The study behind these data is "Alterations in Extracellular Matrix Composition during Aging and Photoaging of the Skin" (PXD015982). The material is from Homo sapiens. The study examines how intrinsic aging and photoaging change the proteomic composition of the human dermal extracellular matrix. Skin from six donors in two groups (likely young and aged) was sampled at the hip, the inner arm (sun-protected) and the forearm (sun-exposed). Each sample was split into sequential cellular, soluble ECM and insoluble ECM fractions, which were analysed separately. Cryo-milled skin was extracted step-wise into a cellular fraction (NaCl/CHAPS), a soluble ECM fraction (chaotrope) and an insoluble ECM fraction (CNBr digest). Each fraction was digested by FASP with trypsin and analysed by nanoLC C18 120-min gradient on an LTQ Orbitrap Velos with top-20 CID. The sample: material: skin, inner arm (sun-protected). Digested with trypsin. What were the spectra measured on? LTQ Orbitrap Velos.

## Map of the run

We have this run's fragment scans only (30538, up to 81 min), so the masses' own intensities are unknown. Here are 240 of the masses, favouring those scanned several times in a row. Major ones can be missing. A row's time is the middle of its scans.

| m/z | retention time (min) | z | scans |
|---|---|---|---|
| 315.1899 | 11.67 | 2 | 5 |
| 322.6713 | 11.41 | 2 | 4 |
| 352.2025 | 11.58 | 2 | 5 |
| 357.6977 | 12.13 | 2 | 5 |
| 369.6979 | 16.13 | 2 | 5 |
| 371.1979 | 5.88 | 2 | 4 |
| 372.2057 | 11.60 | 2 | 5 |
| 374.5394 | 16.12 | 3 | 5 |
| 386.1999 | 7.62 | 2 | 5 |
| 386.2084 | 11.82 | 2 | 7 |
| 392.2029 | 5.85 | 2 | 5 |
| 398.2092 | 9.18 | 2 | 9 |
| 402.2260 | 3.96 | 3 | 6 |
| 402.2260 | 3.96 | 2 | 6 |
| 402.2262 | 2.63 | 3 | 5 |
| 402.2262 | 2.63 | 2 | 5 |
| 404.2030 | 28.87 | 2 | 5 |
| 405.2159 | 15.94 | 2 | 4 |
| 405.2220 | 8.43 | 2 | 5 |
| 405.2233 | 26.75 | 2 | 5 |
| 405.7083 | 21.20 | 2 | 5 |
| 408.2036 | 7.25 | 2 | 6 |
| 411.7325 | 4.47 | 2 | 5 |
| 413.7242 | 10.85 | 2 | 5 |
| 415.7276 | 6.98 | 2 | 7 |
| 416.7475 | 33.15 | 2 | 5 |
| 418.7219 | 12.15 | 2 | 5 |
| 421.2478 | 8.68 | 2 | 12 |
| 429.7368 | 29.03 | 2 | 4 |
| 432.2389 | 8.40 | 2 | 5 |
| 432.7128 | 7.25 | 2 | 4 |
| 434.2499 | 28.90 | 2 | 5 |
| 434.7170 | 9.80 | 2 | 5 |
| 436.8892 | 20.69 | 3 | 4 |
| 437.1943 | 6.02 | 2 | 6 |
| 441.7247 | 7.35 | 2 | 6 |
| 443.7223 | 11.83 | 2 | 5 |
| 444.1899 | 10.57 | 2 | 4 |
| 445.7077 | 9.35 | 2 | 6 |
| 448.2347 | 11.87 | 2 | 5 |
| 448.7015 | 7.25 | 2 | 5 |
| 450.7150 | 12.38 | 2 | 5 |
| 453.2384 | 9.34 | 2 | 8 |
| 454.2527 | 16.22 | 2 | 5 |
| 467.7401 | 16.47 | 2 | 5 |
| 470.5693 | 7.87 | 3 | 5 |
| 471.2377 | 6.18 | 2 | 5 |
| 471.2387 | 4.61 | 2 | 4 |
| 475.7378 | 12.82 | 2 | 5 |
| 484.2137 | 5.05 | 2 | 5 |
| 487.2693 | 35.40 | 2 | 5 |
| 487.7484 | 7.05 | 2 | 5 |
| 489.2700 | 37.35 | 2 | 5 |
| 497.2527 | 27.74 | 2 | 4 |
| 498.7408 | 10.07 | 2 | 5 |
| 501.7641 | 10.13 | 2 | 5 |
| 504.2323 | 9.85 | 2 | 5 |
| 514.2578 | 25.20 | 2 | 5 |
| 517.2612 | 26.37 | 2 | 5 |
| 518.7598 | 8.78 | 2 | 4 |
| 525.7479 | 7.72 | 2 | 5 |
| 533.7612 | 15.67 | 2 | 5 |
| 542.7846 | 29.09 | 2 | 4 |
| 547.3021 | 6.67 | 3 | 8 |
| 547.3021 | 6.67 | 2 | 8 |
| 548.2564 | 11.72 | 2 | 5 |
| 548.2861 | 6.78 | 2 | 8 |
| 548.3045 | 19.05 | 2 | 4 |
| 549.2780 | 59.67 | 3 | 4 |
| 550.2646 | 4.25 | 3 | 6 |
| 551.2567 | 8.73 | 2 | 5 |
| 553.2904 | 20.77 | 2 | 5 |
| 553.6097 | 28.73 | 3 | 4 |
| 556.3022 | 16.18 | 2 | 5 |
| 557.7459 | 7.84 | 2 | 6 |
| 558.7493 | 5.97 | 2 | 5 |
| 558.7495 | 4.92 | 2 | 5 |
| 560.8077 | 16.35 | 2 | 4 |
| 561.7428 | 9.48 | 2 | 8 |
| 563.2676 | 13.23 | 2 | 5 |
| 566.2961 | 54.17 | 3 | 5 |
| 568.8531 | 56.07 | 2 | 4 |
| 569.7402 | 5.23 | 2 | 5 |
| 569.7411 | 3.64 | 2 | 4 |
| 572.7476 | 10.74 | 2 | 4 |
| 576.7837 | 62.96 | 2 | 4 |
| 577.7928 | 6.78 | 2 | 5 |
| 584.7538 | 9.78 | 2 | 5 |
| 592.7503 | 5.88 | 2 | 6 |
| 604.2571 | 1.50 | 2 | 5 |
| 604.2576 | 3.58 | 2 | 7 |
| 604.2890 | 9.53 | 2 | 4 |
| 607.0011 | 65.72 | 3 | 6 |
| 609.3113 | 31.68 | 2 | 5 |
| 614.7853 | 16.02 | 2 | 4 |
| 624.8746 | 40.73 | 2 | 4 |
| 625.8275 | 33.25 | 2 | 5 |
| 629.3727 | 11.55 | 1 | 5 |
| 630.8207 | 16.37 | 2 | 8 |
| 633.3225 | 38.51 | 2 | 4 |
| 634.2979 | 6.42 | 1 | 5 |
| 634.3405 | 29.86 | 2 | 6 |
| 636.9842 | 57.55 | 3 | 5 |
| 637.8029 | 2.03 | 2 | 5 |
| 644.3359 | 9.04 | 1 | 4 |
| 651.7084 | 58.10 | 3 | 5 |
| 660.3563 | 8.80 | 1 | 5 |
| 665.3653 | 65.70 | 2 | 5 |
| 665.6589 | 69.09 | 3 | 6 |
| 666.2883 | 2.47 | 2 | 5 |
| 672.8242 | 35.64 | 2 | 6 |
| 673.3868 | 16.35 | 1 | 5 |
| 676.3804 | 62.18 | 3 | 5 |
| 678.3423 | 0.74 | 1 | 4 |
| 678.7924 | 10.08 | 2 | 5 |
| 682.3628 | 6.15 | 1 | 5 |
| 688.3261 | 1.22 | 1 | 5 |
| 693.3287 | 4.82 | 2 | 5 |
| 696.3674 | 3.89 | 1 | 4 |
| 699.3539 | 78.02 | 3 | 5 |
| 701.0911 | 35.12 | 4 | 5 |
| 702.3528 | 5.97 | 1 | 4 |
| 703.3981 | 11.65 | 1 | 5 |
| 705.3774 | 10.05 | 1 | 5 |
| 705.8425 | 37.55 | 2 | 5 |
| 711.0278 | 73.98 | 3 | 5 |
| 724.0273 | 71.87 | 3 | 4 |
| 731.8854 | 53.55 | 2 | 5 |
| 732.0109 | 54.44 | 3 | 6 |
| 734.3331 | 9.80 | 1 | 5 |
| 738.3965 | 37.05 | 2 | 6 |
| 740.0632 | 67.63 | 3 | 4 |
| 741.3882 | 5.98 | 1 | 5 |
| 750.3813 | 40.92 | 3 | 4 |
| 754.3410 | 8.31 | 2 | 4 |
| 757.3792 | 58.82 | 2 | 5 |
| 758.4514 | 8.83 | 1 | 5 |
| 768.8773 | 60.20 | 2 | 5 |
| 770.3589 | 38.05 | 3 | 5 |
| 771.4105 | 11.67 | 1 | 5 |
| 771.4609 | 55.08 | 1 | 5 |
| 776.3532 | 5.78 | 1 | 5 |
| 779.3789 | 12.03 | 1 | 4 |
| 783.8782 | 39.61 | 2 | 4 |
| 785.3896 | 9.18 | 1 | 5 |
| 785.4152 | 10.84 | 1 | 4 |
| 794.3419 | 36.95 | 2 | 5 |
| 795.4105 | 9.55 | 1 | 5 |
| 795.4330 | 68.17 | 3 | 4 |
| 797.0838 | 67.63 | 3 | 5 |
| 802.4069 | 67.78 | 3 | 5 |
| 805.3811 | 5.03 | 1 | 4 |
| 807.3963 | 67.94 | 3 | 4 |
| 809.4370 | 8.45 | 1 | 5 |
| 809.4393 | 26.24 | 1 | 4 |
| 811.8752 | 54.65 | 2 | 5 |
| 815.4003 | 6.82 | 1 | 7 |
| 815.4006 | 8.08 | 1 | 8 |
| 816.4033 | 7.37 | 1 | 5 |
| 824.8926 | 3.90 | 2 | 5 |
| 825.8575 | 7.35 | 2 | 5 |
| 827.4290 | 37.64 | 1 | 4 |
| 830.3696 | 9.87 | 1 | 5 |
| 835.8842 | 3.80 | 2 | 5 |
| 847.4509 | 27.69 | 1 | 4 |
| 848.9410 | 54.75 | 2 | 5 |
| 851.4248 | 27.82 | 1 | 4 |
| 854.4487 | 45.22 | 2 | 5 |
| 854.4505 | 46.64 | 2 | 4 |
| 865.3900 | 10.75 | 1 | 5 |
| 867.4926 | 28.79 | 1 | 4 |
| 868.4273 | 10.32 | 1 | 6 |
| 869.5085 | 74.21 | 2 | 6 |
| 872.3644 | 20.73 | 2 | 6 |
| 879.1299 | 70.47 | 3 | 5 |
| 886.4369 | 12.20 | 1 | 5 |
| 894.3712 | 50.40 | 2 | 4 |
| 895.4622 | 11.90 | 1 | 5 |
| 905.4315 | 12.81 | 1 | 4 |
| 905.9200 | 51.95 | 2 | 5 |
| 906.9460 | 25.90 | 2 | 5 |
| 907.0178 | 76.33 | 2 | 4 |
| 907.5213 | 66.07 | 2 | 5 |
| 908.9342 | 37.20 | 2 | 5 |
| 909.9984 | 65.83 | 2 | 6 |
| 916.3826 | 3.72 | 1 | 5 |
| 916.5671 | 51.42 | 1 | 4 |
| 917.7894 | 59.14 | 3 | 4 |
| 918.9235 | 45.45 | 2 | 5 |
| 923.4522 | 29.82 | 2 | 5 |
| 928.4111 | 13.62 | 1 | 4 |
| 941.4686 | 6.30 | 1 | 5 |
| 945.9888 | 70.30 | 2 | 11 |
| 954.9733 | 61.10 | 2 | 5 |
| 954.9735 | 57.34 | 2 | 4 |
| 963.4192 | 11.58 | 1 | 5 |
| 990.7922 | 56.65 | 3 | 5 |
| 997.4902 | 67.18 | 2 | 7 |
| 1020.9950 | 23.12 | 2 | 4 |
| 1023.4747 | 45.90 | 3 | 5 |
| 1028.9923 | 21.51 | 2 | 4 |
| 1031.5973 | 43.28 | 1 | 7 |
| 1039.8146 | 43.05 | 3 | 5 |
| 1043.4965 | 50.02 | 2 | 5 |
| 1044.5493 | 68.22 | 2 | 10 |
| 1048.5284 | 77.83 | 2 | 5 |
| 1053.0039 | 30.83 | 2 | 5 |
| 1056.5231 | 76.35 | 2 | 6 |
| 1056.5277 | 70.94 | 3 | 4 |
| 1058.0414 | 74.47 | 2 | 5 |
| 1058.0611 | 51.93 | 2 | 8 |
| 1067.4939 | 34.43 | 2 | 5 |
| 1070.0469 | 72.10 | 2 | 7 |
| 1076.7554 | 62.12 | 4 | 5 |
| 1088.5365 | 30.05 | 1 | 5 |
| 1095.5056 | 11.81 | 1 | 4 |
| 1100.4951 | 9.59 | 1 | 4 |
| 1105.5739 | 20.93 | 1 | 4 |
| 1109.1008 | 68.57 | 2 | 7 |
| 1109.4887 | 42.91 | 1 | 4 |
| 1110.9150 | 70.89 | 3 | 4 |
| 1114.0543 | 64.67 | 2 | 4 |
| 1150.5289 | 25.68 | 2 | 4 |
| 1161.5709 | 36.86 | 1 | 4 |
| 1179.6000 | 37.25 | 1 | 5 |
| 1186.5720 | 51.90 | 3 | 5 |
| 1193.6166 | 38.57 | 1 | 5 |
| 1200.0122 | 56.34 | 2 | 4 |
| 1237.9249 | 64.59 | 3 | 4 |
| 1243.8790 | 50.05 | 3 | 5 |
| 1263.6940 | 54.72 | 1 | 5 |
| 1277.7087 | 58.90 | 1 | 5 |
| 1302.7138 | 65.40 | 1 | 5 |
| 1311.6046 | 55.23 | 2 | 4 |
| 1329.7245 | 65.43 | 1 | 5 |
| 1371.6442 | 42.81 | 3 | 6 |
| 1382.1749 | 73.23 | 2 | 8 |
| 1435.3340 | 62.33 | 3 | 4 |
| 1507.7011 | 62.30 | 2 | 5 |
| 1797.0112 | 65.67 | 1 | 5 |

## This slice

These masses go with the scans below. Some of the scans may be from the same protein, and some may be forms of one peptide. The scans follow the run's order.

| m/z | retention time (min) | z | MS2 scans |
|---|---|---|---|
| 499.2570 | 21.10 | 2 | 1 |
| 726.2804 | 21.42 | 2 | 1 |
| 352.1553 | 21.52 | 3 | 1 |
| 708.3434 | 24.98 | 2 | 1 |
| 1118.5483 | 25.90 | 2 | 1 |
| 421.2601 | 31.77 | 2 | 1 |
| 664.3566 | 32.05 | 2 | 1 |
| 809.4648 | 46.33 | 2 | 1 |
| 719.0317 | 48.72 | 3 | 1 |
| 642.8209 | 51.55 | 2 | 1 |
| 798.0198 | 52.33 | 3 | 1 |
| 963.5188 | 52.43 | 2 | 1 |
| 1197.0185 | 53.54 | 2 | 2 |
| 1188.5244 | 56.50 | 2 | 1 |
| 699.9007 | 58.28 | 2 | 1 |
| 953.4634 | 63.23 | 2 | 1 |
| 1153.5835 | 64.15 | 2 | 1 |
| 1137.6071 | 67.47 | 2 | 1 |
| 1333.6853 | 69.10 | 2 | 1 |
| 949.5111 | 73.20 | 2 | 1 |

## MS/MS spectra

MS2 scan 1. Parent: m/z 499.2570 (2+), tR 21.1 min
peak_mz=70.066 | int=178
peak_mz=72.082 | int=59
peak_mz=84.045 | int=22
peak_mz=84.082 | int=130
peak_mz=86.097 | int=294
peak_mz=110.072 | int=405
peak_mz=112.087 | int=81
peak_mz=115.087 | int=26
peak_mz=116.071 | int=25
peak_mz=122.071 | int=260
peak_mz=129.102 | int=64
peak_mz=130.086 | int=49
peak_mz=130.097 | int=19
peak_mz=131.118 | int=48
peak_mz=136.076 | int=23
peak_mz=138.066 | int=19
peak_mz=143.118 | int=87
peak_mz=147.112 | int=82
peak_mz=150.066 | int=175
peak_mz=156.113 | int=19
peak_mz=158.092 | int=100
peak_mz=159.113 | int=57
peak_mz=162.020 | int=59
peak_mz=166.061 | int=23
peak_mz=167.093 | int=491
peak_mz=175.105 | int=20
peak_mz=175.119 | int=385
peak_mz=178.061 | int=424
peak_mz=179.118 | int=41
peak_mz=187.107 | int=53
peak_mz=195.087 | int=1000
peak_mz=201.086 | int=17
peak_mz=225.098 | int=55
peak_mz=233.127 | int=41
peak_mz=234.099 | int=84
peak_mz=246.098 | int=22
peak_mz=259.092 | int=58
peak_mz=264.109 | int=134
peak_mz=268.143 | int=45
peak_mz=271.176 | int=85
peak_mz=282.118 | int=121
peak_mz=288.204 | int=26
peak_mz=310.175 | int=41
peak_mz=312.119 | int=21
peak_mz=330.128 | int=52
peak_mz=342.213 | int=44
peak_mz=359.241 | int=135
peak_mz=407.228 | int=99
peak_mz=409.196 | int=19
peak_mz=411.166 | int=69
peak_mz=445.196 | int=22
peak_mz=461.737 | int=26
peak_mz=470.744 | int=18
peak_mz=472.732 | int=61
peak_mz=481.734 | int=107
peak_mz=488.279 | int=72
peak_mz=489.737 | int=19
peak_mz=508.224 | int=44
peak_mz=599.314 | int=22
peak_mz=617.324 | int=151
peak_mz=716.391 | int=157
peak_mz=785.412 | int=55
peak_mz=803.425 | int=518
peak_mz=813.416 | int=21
What it could be:
* GHSVEEALR (prob. 0.99)
Protein: Epiplakin (EPPK1, P58107)
Peak labels: 72.082 (imm(V)), 84.045 (imm(E-H2O)), 86.097 (imm(L/I)), 110.072 (imm(H)), 112.087 (imm(R-NH3)), 158.092 (y1-NH3), 159.113 (internal SV-CO), 167.093 (a2), 175.119 (y1), 187.107 (internal SV), 195.087 (b2), 201.086 (internal EA), 225.098 (internal HS), 259.092 (internal EE), 264.109 (b3-H2O), 271.176 (y2-NH3), 282.118 (b3), 288.204 (y2), 312.119 (internal EEA-H2O), 330.128 (internal EEA), 342.213 (y3-NH3), 359.241 (y3), 445.196 (internal SVEE), 461.737 (y8-H2O 2+), 470.744 (y8 2+), 488.279 (y4), 599.314 (y5-H2O), 617.324 (y5), 716.391 (y6), 785.412 (y7-H2O), 803.425 (y7)

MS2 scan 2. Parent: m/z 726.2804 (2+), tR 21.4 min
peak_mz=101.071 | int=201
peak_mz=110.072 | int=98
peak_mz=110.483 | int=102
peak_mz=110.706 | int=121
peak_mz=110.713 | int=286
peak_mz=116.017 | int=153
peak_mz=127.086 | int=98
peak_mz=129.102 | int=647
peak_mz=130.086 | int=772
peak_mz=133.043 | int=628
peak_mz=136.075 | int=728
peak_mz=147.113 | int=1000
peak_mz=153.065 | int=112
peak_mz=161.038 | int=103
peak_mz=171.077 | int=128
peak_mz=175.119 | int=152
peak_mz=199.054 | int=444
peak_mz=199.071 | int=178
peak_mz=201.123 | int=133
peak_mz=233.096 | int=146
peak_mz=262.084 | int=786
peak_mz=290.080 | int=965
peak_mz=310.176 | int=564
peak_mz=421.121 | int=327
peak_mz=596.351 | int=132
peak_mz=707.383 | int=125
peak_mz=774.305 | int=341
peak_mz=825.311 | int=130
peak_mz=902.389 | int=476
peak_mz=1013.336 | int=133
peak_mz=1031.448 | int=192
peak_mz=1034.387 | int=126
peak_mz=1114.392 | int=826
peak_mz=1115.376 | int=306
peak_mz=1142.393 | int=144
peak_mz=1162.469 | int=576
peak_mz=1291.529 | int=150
What it could be:
* C(cam)EMEAQNQEYK and a sodium ion in place of a proton (+21.982 Da), position not fixed by the fragments (prob. 0.90)
Protein: Keratin, type I cytoskeletal 15 (KRT15, P19012) (or a close relative)
Peak labels: 101.071 (imm(Q)), 129.102 (y1-H2O), 130.086 (y1-NH3), 133.043 (a1), 136.075 (imm(Y)), 147.113 (y1), 262.084 (a2), 290.080 (b2), 310.176 (y2), 421.121 (b3), 902.389 (y7), 1031.448 (y8), 1114.392 (a9), 1142.393 (b9), 1162.469 (y9), 1291.529 (y10)

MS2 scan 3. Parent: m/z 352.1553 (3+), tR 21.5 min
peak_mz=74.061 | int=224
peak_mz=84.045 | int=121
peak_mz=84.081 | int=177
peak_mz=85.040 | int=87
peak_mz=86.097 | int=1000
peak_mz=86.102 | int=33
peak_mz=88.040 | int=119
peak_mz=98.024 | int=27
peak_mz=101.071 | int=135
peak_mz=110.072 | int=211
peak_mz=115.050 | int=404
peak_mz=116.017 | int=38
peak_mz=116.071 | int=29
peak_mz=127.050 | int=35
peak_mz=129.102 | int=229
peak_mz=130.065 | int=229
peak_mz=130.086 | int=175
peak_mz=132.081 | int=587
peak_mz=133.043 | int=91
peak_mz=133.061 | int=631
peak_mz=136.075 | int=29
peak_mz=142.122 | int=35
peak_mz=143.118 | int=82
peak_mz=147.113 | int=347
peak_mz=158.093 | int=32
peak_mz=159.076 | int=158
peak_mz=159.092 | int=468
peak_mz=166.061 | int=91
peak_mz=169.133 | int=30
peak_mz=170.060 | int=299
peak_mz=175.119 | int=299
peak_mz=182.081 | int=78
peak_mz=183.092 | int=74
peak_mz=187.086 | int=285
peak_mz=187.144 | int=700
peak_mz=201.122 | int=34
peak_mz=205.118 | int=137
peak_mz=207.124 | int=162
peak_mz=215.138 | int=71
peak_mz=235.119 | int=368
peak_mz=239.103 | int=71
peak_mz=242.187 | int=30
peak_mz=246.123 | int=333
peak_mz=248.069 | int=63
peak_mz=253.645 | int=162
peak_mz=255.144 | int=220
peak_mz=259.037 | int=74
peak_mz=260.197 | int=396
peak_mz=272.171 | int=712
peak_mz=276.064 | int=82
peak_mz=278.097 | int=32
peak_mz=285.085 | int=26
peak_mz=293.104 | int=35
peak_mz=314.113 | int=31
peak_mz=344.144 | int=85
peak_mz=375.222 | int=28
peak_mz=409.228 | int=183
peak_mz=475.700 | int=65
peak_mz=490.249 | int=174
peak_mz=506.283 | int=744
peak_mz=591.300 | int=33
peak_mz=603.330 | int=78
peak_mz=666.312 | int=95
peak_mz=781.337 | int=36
What it could be:
* SWDC(cam)PHPR (prob. 0.99)
Protein: CCN family member 5 (CCN5, O76076)
Peak labels: 88.040 (imm(D)), 110.072 (imm(H)), 133.043 (imm(C(cam))), 158.093 (y1-NH3), 159.092 (imm(W)), 175.119 (y1), 205.118 (y3 2+), 246.123 (a2), 253.645 (y4 2+), 255.144 (y2-NH3), 272.171 (y2), 409.228 (y3), 475.700 (y7-NH3 2+), 506.283 (y4), 666.312 (y5), 781.337 (y6)

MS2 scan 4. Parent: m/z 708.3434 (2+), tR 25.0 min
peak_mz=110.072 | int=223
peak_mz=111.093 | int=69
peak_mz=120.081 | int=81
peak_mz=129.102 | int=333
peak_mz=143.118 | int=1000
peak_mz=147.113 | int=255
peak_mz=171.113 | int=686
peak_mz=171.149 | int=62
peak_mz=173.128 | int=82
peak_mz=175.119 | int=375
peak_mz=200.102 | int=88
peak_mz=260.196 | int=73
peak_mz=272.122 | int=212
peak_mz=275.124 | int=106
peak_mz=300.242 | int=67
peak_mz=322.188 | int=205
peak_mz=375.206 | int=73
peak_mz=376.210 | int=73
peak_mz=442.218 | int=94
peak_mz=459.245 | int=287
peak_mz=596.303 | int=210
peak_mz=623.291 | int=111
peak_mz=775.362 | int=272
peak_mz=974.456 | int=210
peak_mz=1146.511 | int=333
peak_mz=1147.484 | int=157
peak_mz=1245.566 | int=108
What it could be:
* AVVGDAQYH(ox)HFR (prob. 0.35)
Protein: Galectin-7 (LGALS7, P47929), if the peptide is right
Peak labels: 110.072 (imm(H)), 120.081 (imm(F)), 143.118 (a2), 171.113 (b2), 175.119 (y1), 200.102 (internal AQ), 272.122 (internal VGD), 322.188 (y2), 442.218 (y3-NH3), 459.245 (y3), 623.291 (y10 2+), 775.362 (y5), 974.456 (y7), 1146.511 (y9), 1245.566 (y10)

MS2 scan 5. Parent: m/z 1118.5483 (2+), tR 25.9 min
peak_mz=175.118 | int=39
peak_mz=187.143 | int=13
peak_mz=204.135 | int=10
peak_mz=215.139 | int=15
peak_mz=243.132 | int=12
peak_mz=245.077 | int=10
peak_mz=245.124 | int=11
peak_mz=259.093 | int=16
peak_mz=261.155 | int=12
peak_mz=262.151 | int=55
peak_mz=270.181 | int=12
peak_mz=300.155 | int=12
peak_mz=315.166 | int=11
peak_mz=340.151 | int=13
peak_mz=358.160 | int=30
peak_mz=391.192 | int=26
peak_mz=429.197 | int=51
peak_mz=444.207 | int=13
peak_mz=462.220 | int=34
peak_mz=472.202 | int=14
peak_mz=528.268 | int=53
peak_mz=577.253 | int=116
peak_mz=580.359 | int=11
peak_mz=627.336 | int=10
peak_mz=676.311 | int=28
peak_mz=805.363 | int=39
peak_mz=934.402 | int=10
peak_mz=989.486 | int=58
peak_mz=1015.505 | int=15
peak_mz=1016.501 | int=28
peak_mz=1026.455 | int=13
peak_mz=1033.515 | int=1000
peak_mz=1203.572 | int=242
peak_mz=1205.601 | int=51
What it could be: unassigned

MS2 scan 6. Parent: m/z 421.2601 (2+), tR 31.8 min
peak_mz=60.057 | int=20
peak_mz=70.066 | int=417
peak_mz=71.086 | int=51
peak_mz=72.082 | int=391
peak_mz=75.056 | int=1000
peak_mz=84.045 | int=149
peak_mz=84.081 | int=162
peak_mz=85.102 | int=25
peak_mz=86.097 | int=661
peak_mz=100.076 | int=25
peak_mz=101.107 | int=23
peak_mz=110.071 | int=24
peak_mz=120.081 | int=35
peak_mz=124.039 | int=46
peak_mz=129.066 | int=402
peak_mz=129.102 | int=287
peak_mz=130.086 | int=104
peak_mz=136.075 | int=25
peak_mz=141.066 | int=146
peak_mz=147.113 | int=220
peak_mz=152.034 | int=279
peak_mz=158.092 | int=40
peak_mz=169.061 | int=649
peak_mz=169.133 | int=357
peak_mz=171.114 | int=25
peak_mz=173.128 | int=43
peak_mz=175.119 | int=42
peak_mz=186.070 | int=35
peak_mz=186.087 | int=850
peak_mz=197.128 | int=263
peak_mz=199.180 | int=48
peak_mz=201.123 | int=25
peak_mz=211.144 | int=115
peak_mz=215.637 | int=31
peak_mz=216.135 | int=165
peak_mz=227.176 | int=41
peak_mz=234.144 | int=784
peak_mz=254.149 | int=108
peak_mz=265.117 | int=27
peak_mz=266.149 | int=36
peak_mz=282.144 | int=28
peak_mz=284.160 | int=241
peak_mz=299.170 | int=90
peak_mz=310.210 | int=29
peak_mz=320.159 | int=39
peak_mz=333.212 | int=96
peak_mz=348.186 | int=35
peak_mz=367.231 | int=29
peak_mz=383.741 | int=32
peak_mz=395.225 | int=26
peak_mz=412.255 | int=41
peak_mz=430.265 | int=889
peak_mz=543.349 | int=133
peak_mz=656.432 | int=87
What it could be:
* GQLLPVSK (prob. 0.99)
Protein: Epiplakin (EPPK1, P58107)
Peak labels: 70.066 (imm(P)), 72.082 (imm(V)), 84.045 (imm(Q-NH3)), 84.081 (imm(K-NH3)), 86.097 (imm(L/I)), 101.107 (imm(K)), 129.102 (y1-H2O), 130.086 (y1-NH3), 147.113 (y1), 158.092 (a2), 169.061 (b2-NH3), 169.133 (internal PV-CO), 186.087 (b2), 197.128 (internal PV), 199.180 (internal LL-CO), 211.144 (internal LP), 215.637 (y4 2+), 216.135 (y2-H2O), 227.176 (internal LL), 234.144 (y2), 266.149 (internal PVS-H2O), 282.144 (b3-NH3), 284.160 (internal PVS), 299.170 (b3), 310.210 (internal LPV), 333.212 (y3), 383.741 (y7-H2O 2+), 395.225 (b4-NH3), 412.255 (b4), 430.265 (y4), 543.349 (y5), 656.432 (y6)

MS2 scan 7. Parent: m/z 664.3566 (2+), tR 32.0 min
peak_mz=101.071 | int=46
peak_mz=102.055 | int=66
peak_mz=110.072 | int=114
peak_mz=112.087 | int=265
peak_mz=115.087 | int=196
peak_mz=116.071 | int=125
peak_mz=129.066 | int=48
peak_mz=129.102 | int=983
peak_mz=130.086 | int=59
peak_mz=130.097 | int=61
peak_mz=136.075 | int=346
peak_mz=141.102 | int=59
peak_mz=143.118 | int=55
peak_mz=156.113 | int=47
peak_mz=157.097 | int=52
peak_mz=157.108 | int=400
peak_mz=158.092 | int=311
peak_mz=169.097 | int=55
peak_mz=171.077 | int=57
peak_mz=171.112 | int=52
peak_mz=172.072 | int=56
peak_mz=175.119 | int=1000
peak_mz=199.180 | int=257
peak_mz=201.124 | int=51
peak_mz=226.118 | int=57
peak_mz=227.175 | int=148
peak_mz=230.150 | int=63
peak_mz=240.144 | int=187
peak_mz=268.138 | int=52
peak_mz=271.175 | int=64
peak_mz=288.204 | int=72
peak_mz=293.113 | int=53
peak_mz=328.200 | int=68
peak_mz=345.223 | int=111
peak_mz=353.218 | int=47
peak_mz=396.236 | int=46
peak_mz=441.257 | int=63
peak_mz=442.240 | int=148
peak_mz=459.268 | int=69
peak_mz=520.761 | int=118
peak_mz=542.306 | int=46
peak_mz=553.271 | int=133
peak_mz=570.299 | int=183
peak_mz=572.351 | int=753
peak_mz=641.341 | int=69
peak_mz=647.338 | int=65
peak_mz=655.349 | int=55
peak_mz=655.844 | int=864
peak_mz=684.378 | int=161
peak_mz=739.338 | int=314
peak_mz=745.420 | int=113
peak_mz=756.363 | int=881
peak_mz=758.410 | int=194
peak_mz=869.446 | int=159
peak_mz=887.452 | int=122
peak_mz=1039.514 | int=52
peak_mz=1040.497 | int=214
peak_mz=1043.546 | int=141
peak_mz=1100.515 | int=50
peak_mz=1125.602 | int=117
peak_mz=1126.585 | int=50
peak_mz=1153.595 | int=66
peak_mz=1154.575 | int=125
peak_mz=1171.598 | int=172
What it could be:
* RQGVEADINGLR (prob. 0.99)
Protein: Keratin, type I cytoskeletal 15 (KRT15, P19012) (or a close relative)
Peak labels: 101.071 (imm(Q)), 102.055 (imm(E)), 112.087 (imm(R-NH3)), 129.102 (internal GV-CO), 143.118 (internal GL-CO), 157.097 (internal GV), 157.108 (y1-H2O), 158.092 (y1-NH3), 171.112 (internal GL), 172.072 (internal NG), 175.119 (y1), 268.138 (b2-NH3), 271.175 (y2-NH3), 288.204 (y2), 328.200 (y3-NH3), 345.223 (y3), 441.257 (b4), 442.240 (y4-NH3), 459.268 (y4), 520.761 (b10 2+), 542.306 (a5), 553.271 (b5-NH3), 570.299 (b5), 572.351 (y5), 641.341 (b6), 655.349 (p-H2O 2+), 655.844 (p-NH3 2+), 739.338 (b7-NH3), 756.363 (b7), 758.410 (y7), 869.446 (b8), 887.452 (y8), 1040.497 (b10), 1043.546 (y10), 1125.602 (a11), 1153.595 (b11), 1154.575 (y11-NH3), 1171.598 (y11)

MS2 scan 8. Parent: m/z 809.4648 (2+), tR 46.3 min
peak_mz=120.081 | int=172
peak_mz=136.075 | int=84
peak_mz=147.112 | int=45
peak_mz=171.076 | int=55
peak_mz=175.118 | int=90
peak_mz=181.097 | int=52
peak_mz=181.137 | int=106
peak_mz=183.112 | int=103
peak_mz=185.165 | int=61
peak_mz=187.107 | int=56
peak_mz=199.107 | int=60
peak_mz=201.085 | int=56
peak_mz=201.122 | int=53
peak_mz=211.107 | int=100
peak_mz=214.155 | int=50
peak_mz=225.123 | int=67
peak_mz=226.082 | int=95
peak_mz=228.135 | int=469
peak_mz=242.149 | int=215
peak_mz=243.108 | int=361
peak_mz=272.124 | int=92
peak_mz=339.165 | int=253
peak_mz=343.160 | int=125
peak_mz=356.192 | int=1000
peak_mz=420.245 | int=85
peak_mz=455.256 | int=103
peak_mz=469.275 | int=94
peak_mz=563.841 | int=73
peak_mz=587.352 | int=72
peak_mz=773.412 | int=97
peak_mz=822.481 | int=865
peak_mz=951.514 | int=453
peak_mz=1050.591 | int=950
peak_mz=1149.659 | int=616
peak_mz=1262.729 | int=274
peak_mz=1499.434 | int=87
What it could be:
* VNAALVIQKYWR(cit)R (prob. 0.25)
* VNAALVIQ(deam)KYWRR (prob. 0.25)
Same sequence; the site is what is uncertain.
Protein: Abnormal spindle-like microcephaly-associated protein (ASPM, Q8IZT6), if the peptide is right
Peak labels (first sequence): 136.075 (imm(Y)), 175.118 (y1), 214.155 (internal IQ-CO), 242.149 (internal IQ), 339.165 (b4-NH3), 356.192 (b4), 469.275 (b5), 1050.591 (y7), 1149.659 (y8), 1262.729 (y9)

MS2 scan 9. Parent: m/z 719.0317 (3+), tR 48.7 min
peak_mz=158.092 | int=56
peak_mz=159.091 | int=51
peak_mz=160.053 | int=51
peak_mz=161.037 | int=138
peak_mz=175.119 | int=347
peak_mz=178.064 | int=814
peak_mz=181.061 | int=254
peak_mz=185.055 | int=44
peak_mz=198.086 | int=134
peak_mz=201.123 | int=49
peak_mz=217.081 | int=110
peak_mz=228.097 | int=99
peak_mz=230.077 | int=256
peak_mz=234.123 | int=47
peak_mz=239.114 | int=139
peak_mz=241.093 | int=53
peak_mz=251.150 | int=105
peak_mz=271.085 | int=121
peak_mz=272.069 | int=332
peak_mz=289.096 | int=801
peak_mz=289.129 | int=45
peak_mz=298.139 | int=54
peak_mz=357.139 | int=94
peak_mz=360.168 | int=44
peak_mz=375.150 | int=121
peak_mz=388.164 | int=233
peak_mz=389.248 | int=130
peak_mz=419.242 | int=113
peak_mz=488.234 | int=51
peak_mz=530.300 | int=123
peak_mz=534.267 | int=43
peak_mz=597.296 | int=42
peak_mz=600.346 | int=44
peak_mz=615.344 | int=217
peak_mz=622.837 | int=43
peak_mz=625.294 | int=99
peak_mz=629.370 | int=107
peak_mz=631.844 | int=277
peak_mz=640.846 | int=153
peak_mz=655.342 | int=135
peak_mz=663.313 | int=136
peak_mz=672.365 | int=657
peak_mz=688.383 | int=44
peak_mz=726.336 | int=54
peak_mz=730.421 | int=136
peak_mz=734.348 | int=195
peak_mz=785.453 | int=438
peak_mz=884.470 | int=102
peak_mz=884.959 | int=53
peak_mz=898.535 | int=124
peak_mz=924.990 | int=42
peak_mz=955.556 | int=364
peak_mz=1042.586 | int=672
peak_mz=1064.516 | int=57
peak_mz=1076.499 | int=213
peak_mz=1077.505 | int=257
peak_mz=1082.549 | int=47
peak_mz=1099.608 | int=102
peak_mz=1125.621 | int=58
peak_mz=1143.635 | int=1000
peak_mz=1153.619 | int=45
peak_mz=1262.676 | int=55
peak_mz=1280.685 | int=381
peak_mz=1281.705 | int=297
What it could be:
* C(cam)QVSASELHTSGILGPETLR (prob. 0.99)
Protein: Epiplakin (EPPK1, P58107)
Peak labels: 158.092 (y1-NH3), 175.119 (y1), 217.081 (internal SE), 239.114 (internal HT), 251.150 (internal LH), 271.085 (b2-H2O), 272.069 (b2-NH3), 289.096 (b2), 360.168 (a3), 375.150 (internal SASE), 388.164 (b3), 389.248 (y3), 615.344 (y5), 631.844 (y12-H2O 2+), 640.846 (y12 2+), 655.342 (y6-NH3), 672.365 (y6), 688.383 (y13-H2O 2+), 785.453 (y7), 884.470 (y17 2+), 898.535 (y8), 924.990 (y18-H2O 2+), 955.556 (y9), 1042.586 (y10), 1125.621 (y11-H2O), 1143.635 (y11), 1262.676 (y12-H2O), 1280.685 (y12)

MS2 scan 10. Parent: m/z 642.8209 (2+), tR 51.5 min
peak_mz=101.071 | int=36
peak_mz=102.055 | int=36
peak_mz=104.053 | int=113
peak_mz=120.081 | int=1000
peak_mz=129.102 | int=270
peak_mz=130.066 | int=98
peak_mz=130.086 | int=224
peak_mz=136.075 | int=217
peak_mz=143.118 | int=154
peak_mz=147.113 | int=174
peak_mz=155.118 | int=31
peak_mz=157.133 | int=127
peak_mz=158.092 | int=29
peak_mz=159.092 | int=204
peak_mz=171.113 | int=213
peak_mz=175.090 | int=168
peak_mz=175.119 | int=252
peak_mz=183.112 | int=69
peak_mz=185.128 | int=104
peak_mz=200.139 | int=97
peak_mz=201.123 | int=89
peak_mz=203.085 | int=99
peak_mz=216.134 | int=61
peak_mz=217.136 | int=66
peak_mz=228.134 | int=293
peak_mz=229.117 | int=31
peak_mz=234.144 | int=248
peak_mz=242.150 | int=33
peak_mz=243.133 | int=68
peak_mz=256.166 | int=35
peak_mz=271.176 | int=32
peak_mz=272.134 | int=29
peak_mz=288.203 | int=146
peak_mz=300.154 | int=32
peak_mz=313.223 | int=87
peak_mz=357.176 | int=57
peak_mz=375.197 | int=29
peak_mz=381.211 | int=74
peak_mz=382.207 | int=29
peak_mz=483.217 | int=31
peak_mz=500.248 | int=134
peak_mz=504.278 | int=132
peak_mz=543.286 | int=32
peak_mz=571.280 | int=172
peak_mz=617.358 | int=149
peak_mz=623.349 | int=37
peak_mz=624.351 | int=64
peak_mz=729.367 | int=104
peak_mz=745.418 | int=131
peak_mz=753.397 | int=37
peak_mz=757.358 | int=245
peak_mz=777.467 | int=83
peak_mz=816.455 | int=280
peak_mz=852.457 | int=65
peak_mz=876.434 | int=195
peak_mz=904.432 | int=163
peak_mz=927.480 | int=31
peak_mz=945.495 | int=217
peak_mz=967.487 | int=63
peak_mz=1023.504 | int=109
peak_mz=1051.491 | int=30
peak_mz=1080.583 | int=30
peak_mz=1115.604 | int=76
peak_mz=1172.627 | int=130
What it could be:
* RDVEAWFFSK (prob. 0.99)
Protein: Keratin, type I cytoskeletal 15 (KRT15, P19012) (or a close relative)
Peak labels: 102.055 (imm(E)), 120.081 (imm(F)), 129.102 (y1-H2O), 130.086 (y1-NH3), 147.113 (y1), 159.092 (imm(W)), 216.134 (y2-H2O), 234.144 (y2), 272.134 (b2), 300.154 (internal VEA), 381.211 (y3), 483.217 (b4-NH3), 500.248 (b4), 543.286 (a5), 571.280 (b5), 729.367 (a6), 757.358 (b6), 876.434 (a7), 904.432 (b7), 1023.504 (a8), 1051.491 (b8)

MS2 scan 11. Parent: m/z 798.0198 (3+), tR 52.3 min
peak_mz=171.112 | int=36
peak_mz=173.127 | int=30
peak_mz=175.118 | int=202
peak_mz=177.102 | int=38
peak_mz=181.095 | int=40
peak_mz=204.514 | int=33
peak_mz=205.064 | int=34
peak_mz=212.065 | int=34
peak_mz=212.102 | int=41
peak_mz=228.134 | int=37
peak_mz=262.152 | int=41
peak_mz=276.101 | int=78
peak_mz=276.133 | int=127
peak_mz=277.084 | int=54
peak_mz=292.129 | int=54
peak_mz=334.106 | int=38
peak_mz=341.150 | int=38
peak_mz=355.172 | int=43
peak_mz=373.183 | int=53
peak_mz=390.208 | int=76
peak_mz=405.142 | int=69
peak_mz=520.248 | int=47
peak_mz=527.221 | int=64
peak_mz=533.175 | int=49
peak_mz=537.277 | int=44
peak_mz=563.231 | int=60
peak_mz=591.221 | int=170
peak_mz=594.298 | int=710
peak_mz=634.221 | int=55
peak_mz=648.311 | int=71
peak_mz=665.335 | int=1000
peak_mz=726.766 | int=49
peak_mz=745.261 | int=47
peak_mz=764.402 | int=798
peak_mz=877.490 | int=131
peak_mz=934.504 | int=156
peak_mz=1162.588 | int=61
What it could be:
* AGM(ox)EWYQTC(cam)SNNGLVAGFQSR (prob. 0.99)
Protein: Dermatopontin (DPT, Q07507)
Peak labels: 171.112 (internal GL), 175.118 (y1), 205.064 (internal GM(ox)), 212.102 (b3-CH4SO), 228.134 (internal VAG), 262.152 (y2), 276.101 (b3), 276.133 (internal FQ), 277.084 (internal M(ox)E), 292.129 (internal YQ), 334.106 (internal GM(ox)E), 373.183 (y3-NH3), 390.208 (y3), 405.142 (b4), 520.248 (y4-NH3), 527.221 (b5-CH4SO), 537.277 (y4), 591.221 (b5), 594.298 (y5), 648.311 (y6-NH3), 665.335 (y6), 764.402 (y7), 877.490 (y8), 934.504 (y9), 1162.588 (y11)

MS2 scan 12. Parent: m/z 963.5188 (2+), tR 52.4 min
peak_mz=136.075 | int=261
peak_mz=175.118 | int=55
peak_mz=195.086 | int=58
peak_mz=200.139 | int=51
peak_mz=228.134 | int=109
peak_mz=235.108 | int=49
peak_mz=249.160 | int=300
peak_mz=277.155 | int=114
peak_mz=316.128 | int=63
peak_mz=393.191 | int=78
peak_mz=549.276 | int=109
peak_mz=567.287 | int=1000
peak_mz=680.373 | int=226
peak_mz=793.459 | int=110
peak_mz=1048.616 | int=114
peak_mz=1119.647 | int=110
What it could be:
* YLEGTGSVAGVVLLPEGHK (prob. 0.90)
Protein: Epiplakin (EPPK1, P58107)
Peak labels: 136.075 (imm(Y)), 195.086 (internal GH), 228.134 (internal VAG), 249.160 (a2), 277.155 (b2), 549.276 (y5-H2O), 567.287 (y5), 680.373 (y6), 793.459 (y7), 1048.616 (y10), 1119.647 (y11)

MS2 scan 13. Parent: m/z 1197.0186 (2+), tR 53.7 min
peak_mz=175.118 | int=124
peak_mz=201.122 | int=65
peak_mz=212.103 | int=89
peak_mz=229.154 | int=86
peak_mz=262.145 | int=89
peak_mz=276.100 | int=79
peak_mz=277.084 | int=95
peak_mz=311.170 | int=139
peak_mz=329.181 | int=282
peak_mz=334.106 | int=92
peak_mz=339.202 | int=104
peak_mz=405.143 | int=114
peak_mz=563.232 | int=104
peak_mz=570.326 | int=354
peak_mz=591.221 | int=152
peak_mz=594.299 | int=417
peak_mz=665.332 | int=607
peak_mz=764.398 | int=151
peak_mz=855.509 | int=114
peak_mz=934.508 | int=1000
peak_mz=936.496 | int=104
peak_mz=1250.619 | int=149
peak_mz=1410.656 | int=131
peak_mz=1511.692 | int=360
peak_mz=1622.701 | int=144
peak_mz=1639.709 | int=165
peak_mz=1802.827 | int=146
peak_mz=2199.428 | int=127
Compared with scan 11, the neutral mass is about 0.99 Da heavier. Recurring here: scan 11's b3, b4, b5, y1, y5, y6, y7 and y9.
What it could be:
* AGM(ox)EWYQTC(cam)SNN(deam)GLVAGFQSR (prob. 0.95)
Protein: Dermatopontin (DPT, Q07507)
Peak labels: 175.118 (y1), 212.103 (b3-CH4SO), 276.100 (b3), 277.084 (internal M(ox)E), 334.106 (internal GM(ox)E), 405.143 (b4), 591.221 (b5), 594.299 (y5), 665.332 (y6), 764.398 (y7), 934.508 (y9), 1250.619 (y12), 1410.656 (y13), 1511.692 (y14), 1622.701 (y15-NH3), 1802.827 (y16)

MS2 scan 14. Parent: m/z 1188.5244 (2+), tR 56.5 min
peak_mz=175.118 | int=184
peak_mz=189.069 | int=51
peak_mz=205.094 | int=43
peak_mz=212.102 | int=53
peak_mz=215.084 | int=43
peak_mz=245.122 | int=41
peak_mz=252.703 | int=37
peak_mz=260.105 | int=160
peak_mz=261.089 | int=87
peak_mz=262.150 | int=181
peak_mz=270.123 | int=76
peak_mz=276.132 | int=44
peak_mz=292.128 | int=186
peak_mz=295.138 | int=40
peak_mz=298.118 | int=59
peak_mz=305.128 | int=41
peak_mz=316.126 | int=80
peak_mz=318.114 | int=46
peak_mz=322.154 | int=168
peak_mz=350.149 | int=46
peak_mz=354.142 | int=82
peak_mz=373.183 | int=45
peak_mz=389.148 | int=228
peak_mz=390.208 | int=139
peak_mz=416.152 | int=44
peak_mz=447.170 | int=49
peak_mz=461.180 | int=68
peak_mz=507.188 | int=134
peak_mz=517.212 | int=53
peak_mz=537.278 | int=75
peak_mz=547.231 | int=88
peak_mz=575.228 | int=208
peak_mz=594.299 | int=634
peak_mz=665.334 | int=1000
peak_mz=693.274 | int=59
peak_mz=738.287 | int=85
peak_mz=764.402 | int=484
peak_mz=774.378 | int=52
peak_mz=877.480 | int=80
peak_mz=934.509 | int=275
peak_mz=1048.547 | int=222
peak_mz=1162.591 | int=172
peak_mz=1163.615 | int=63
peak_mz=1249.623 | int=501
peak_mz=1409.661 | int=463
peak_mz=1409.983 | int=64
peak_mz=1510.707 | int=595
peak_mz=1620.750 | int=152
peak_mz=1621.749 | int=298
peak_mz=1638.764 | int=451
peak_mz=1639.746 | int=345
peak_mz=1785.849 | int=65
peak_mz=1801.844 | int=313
Compared with scan 11, the neutral mass is about 16.00 Da lighter. Shared peaks include that scan's y3, y4, y5, y6, y7, y8, y9 and y11. Moved by the same mass: that scan's b3 to 260.105, b4 to 389.148, b5 to 575.228.
What it could be:
* AGMEWYQTC(cam)SNNGLVAGFQSR (prob. 0.99)
Protein: Dermatopontin (DPT, Q07507)
Peak labels: 175.118 (y1), 189.069 (internal GM), 245.122 (y2-NH3), 260.105 (b3), 261.089 (internal ME), 262.150 (y2), 276.132 (internal FQ), 292.128 (internal YQ), 298.118 (internal EW-H2O), 316.126 (internal EW), 322.154 (internal WY-CO), 350.149 (internal WY), 373.183 (y3-NH3), 389.148 (b4), 390.208 (y3), 447.170 (internal MEW), 537.278 (y4), 547.231 (a5), 575.228 (b5), 594.299 (y5), 665.334 (y6), 738.287 (b6), 764.402 (y7), 877.480 (y8), 934.509 (y9), 1048.547 (y10), 1162.591 (y11), 1249.623 (y12), 1409.661 (y13), 1510.707 (y14), 1620.750 (y15-H2O), 1621.749 (y15-NH3), 1638.764 (y15), 1801.844 (y16)

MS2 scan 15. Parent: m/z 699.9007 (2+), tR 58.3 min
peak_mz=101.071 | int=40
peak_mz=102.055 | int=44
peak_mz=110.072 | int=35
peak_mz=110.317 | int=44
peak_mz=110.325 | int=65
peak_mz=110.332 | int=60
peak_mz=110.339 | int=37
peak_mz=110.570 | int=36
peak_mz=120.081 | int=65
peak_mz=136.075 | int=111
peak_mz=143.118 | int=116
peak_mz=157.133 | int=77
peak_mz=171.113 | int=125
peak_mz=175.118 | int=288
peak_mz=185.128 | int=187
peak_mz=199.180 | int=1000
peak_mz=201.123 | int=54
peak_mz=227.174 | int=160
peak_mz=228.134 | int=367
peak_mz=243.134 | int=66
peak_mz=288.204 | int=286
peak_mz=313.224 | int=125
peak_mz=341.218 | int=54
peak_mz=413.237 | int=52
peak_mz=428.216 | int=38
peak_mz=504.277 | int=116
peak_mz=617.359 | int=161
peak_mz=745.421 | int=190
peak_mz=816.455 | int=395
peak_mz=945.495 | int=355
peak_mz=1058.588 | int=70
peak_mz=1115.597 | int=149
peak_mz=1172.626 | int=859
What it could be:
* LIGGLEAQLSELR (prob. 0.99)
Protein: Keratin, type I cytoskeletal 15 (KRT15, P19012) (or a close relative)
Peak labels: 101.071 (imm(Q)), 102.055 (imm(E)), 143.118 (internal IG-CO), 171.113 (internal IG), 175.118 (y1), 199.180 (a2), 201.123 (internal LS), 227.174 (b2), 228.134 (internal IGG), 243.134 (internal LE), 288.204 (y2), 313.224 (a4), 341.218 (b4), 504.277 (y4), 617.359 (y5), 745.421 (y6), 816.455 (y7), 945.495 (y8), 1058.588 (y9), 1115.597 (y10), 1172.626 (y11)

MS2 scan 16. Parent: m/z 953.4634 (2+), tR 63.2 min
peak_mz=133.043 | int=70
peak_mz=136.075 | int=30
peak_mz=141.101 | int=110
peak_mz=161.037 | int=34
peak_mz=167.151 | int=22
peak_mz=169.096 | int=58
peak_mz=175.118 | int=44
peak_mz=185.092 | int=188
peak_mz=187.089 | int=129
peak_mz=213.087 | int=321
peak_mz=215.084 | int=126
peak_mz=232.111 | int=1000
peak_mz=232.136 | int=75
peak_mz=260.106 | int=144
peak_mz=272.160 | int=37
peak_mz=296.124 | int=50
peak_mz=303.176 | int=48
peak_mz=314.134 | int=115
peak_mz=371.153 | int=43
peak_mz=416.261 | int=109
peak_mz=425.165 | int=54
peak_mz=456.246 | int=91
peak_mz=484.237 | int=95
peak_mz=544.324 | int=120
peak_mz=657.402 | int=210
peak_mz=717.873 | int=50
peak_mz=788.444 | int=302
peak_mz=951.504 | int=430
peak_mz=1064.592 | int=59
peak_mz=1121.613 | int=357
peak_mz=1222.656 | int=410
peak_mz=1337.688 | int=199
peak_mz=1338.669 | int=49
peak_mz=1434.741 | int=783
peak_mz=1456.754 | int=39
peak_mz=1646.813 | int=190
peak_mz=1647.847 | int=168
What it could be:
* C(cam)VPDPDTGLYMLQLAGR (prob. 0.99)
Protein: Epiplakin (EPPK1, P58107)
Peak labels: 133.043 (a1), 136.075 (imm(Y)), 175.118 (y1), 185.092 (internal PD-CO), 213.087 (internal PD), 232.111 (a2), 232.136 (y2), 260.106 (b2), 272.160 (internal TGL), 296.124 (internal PDT-H2O), 303.176 (y3), 314.134 (internal PDT), 371.153 (internal PDTG), 416.261 (y4), 425.165 (internal PDPD), 484.237 (internal PDTGL), 544.324 (y5), 657.402 (y6), 717.873 (y13 2+), 788.444 (y7), 951.504 (y8), 1064.592 (y9), 1121.613 (y10), 1222.656 (y11), 1337.688 (y12), 1434.741 (y13), 1646.813 (y15)

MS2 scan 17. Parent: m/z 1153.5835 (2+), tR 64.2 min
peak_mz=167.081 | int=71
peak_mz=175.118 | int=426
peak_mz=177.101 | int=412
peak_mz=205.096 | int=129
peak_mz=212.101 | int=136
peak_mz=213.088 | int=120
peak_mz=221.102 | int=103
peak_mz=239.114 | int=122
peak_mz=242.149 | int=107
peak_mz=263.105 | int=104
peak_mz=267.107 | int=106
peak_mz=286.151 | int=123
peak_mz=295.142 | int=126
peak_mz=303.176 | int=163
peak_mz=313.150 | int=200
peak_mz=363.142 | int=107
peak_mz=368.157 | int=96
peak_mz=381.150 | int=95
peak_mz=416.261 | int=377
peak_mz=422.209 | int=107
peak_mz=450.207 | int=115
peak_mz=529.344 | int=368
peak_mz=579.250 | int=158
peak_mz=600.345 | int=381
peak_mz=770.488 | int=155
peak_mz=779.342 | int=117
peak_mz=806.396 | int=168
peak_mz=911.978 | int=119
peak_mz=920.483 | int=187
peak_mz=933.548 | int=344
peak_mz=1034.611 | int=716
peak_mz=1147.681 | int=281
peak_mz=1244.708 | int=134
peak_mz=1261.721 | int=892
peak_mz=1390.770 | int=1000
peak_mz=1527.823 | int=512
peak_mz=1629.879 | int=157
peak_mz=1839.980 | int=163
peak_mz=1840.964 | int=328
What it could be:
* GFFDPNTHENLTYLQLLQR (prob. 0.99)
Protein: Epiplakin (EPPK1, P58107)
Peak labels: 175.118 (y1), 177.101 (a2), 205.096 (b2), 212.101 (internal PN), 213.088 (internal DP), 221.102 (internal TH-H2O), 239.114 (internal TH), 242.149 (internal LQ), 267.107 (internal HE), 286.151 (y2-NH3), 295.142 (internal FF), 303.176 (y2), 313.150 (internal PNT), 363.142 (internal HEN-H2O), 368.157 (internal THE), 381.150 (internal HEN), 416.261 (y3), 450.207 (internal PNTH), 529.344 (y4), 579.250 (internal PNTHE), 770.488 (y6), 779.342 (b7), 911.978 (y15-NH3 2+), 920.483 (y15 2+), 933.548 (y7), 1147.681 (y9), 1244.708 (y10-NH3), 1261.721 (y10), 1390.770 (y11), 1527.823 (y12), 1839.980 (y15)

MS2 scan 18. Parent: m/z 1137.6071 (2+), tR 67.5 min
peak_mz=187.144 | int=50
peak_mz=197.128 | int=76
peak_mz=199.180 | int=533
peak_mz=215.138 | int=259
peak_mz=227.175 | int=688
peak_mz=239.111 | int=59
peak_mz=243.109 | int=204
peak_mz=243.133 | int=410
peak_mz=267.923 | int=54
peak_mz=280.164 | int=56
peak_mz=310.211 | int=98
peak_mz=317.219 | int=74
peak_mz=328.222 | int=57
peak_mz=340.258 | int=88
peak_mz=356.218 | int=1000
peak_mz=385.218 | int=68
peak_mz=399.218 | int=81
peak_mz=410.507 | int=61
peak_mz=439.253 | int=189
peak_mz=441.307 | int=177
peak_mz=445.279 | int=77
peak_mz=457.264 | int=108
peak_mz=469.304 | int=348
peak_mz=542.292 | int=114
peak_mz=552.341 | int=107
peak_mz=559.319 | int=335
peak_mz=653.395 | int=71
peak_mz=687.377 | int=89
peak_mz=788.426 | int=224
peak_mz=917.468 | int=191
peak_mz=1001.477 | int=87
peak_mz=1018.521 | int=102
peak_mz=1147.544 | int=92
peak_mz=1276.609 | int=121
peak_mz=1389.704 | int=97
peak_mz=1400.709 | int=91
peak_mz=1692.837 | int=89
What it could be:
* LLEIITTTIEETETQNQGIK (prob. 0.99)
Protein: Epiplakin (EPPK1, P58107)
Peak labels: 187.144 (internal IT-CO), 197.128 (internal IT-H2O), 199.180 (a2), 215.138 (internal IT), 227.175 (b2), 243.109 (internal QN), 243.133 (internal LE), 317.219 (y3), 328.222 (a3), 356.218 (b3), 441.307 (a4), 445.279 (y4), 457.264 (internal EIIT), 469.304 (b4), 542.292 (y5-NH3), 559.319 (y5), 687.377 (y6), 788.426 (y7), 917.468 (y8), 1001.477 (y9-NH3), 1018.521 (y9), 1147.544 (y10), 1276.609 (y11), 1389.704 (y12), 1692.837 (y15)

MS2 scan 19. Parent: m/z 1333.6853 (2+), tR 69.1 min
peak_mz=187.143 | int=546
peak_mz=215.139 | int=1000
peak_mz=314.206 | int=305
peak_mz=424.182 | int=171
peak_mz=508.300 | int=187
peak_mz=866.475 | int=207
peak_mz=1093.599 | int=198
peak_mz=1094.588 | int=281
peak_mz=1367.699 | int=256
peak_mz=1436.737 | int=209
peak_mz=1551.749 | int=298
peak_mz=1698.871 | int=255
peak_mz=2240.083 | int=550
What it could be:
* TLVLPGSQTAFDLDDVQAGLSYTVR (prob. 0.90)
Protein: Collagen alpha-1(VII) chain (COL7A1, Q02388)
Peak labels: 187.143 (a2), 215.139 (b2), 314.206 (b3), 866.475 (y8), 1093.599 (y10), 1436.737 (y13), 2240.083 (y21)

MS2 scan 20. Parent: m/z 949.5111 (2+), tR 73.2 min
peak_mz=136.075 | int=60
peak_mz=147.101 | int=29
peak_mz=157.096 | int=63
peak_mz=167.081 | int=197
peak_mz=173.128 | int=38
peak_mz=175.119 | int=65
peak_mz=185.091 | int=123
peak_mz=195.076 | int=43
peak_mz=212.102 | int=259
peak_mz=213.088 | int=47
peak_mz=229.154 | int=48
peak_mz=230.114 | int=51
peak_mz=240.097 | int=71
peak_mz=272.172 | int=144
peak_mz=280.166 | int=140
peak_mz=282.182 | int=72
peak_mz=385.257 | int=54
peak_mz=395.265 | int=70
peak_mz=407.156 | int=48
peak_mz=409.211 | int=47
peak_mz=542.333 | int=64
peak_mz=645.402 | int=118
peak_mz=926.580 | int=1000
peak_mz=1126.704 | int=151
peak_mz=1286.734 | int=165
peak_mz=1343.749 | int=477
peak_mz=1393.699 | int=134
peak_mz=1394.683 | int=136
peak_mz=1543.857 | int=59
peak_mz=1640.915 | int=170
What it could be:
* QEPSLGC(cam)SIPAILFLPR (prob. 0.99)
Protein: C-C motif chemokine 21 (CCL21, O00585)
Peak labels: 157.096 (internal PS-CO), 167.081 (internal PS-H2O), 175.119 (y1), 185.091 (internal PS), 230.114 (a2), 240.097 (b2-H2O), 272.172 (y2), 282.182 (internal IPA), 385.257 (y3), 395.265 (internal IPAI), 542.333 (internal PAILF), 645.402 (y5), 926.580 (y8), 1126.704 (y10), 1286.734 (y11), 1343.749 (y12), 1543.857 (y14), 1640.915 (y15)

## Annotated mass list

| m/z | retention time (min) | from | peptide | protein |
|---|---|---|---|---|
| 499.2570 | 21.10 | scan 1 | GHSVEEALR | EPPK1 |
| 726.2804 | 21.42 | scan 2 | C(cam)EMEAQNQEYK with a sodium ion in place of a proton (+21.982 Da) (unlocalised) | KRT15 (or a close relative) |
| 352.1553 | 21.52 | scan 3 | SWDC(cam)PHPR | CCN5 |
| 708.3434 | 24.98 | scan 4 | AVVGDAQYH(ox)HFR (only a guess) | LGALS7, if the peptide is right |
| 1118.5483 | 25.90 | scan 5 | unknown | - |
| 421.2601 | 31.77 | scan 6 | GQLLPVSK | EPPK1 |
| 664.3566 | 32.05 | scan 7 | RQGVEADINGLR | KRT15 (or a close relative) |
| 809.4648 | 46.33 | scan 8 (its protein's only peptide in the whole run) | VNAALVIQKYWR(cit)R (only a guess) | ASPM, if the peptide is right (rests on one peptide) |
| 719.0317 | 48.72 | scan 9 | C(cam)QVSASELHTSGILGPETLR | EPPK1 |
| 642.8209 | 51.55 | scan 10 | RDVEAWFFSK | KRT15 (or a close relative) |
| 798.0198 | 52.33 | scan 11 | AGM(ox)EWYQTC(cam)SNNGLVAGFQSR | DPT |
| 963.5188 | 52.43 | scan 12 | YLEGTGSVAGVVLLPEGHK | EPPK1 |
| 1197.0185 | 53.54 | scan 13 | AGM(ox)EWYQTC(cam)SNN(deam)GLVAGFQSR | DPT |
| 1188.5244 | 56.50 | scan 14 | AGMEWYQTC(cam)SNNGLVAGFQSR | DPT |
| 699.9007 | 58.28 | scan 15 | LIGGLEAQLSELR | KRT15 (or a close relative) |
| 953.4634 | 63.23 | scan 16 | C(cam)VPDPDTGLYMLQLAGR | EPPK1 |
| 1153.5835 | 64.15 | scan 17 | GFFDPNTHENLTYLQLLQR | EPPK1 |
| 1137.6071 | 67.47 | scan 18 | LLEIITTTIEETETQNQGIK | EPPK1 |
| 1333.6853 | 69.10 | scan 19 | TLVLPGSQTAFDLDDVQAGLSYTVR | COL7A1 |
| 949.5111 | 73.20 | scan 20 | QEPSLGC(cam)SIPAILFLPR | CCL21 |

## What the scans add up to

- Scans 1, 6, 9, 12, 16, 17 and 18: 7 peptides of Epiplakin (EPPK1, P58107). These scans cover residues 90-97, 280-298, 661-669, 1827-1846, 2404-2420, 3246-3265 and 5053-5071 of its 5088 residues.
- Scans 2, 7, 10 and 15: 4 peptides of Keratin, type I cytoskeletal 15 (KRT15, P19012). These scans cover residues 202-213, 291-300 and 367-390 of its 456 residues. 1 of the peptides could also come from a close relative.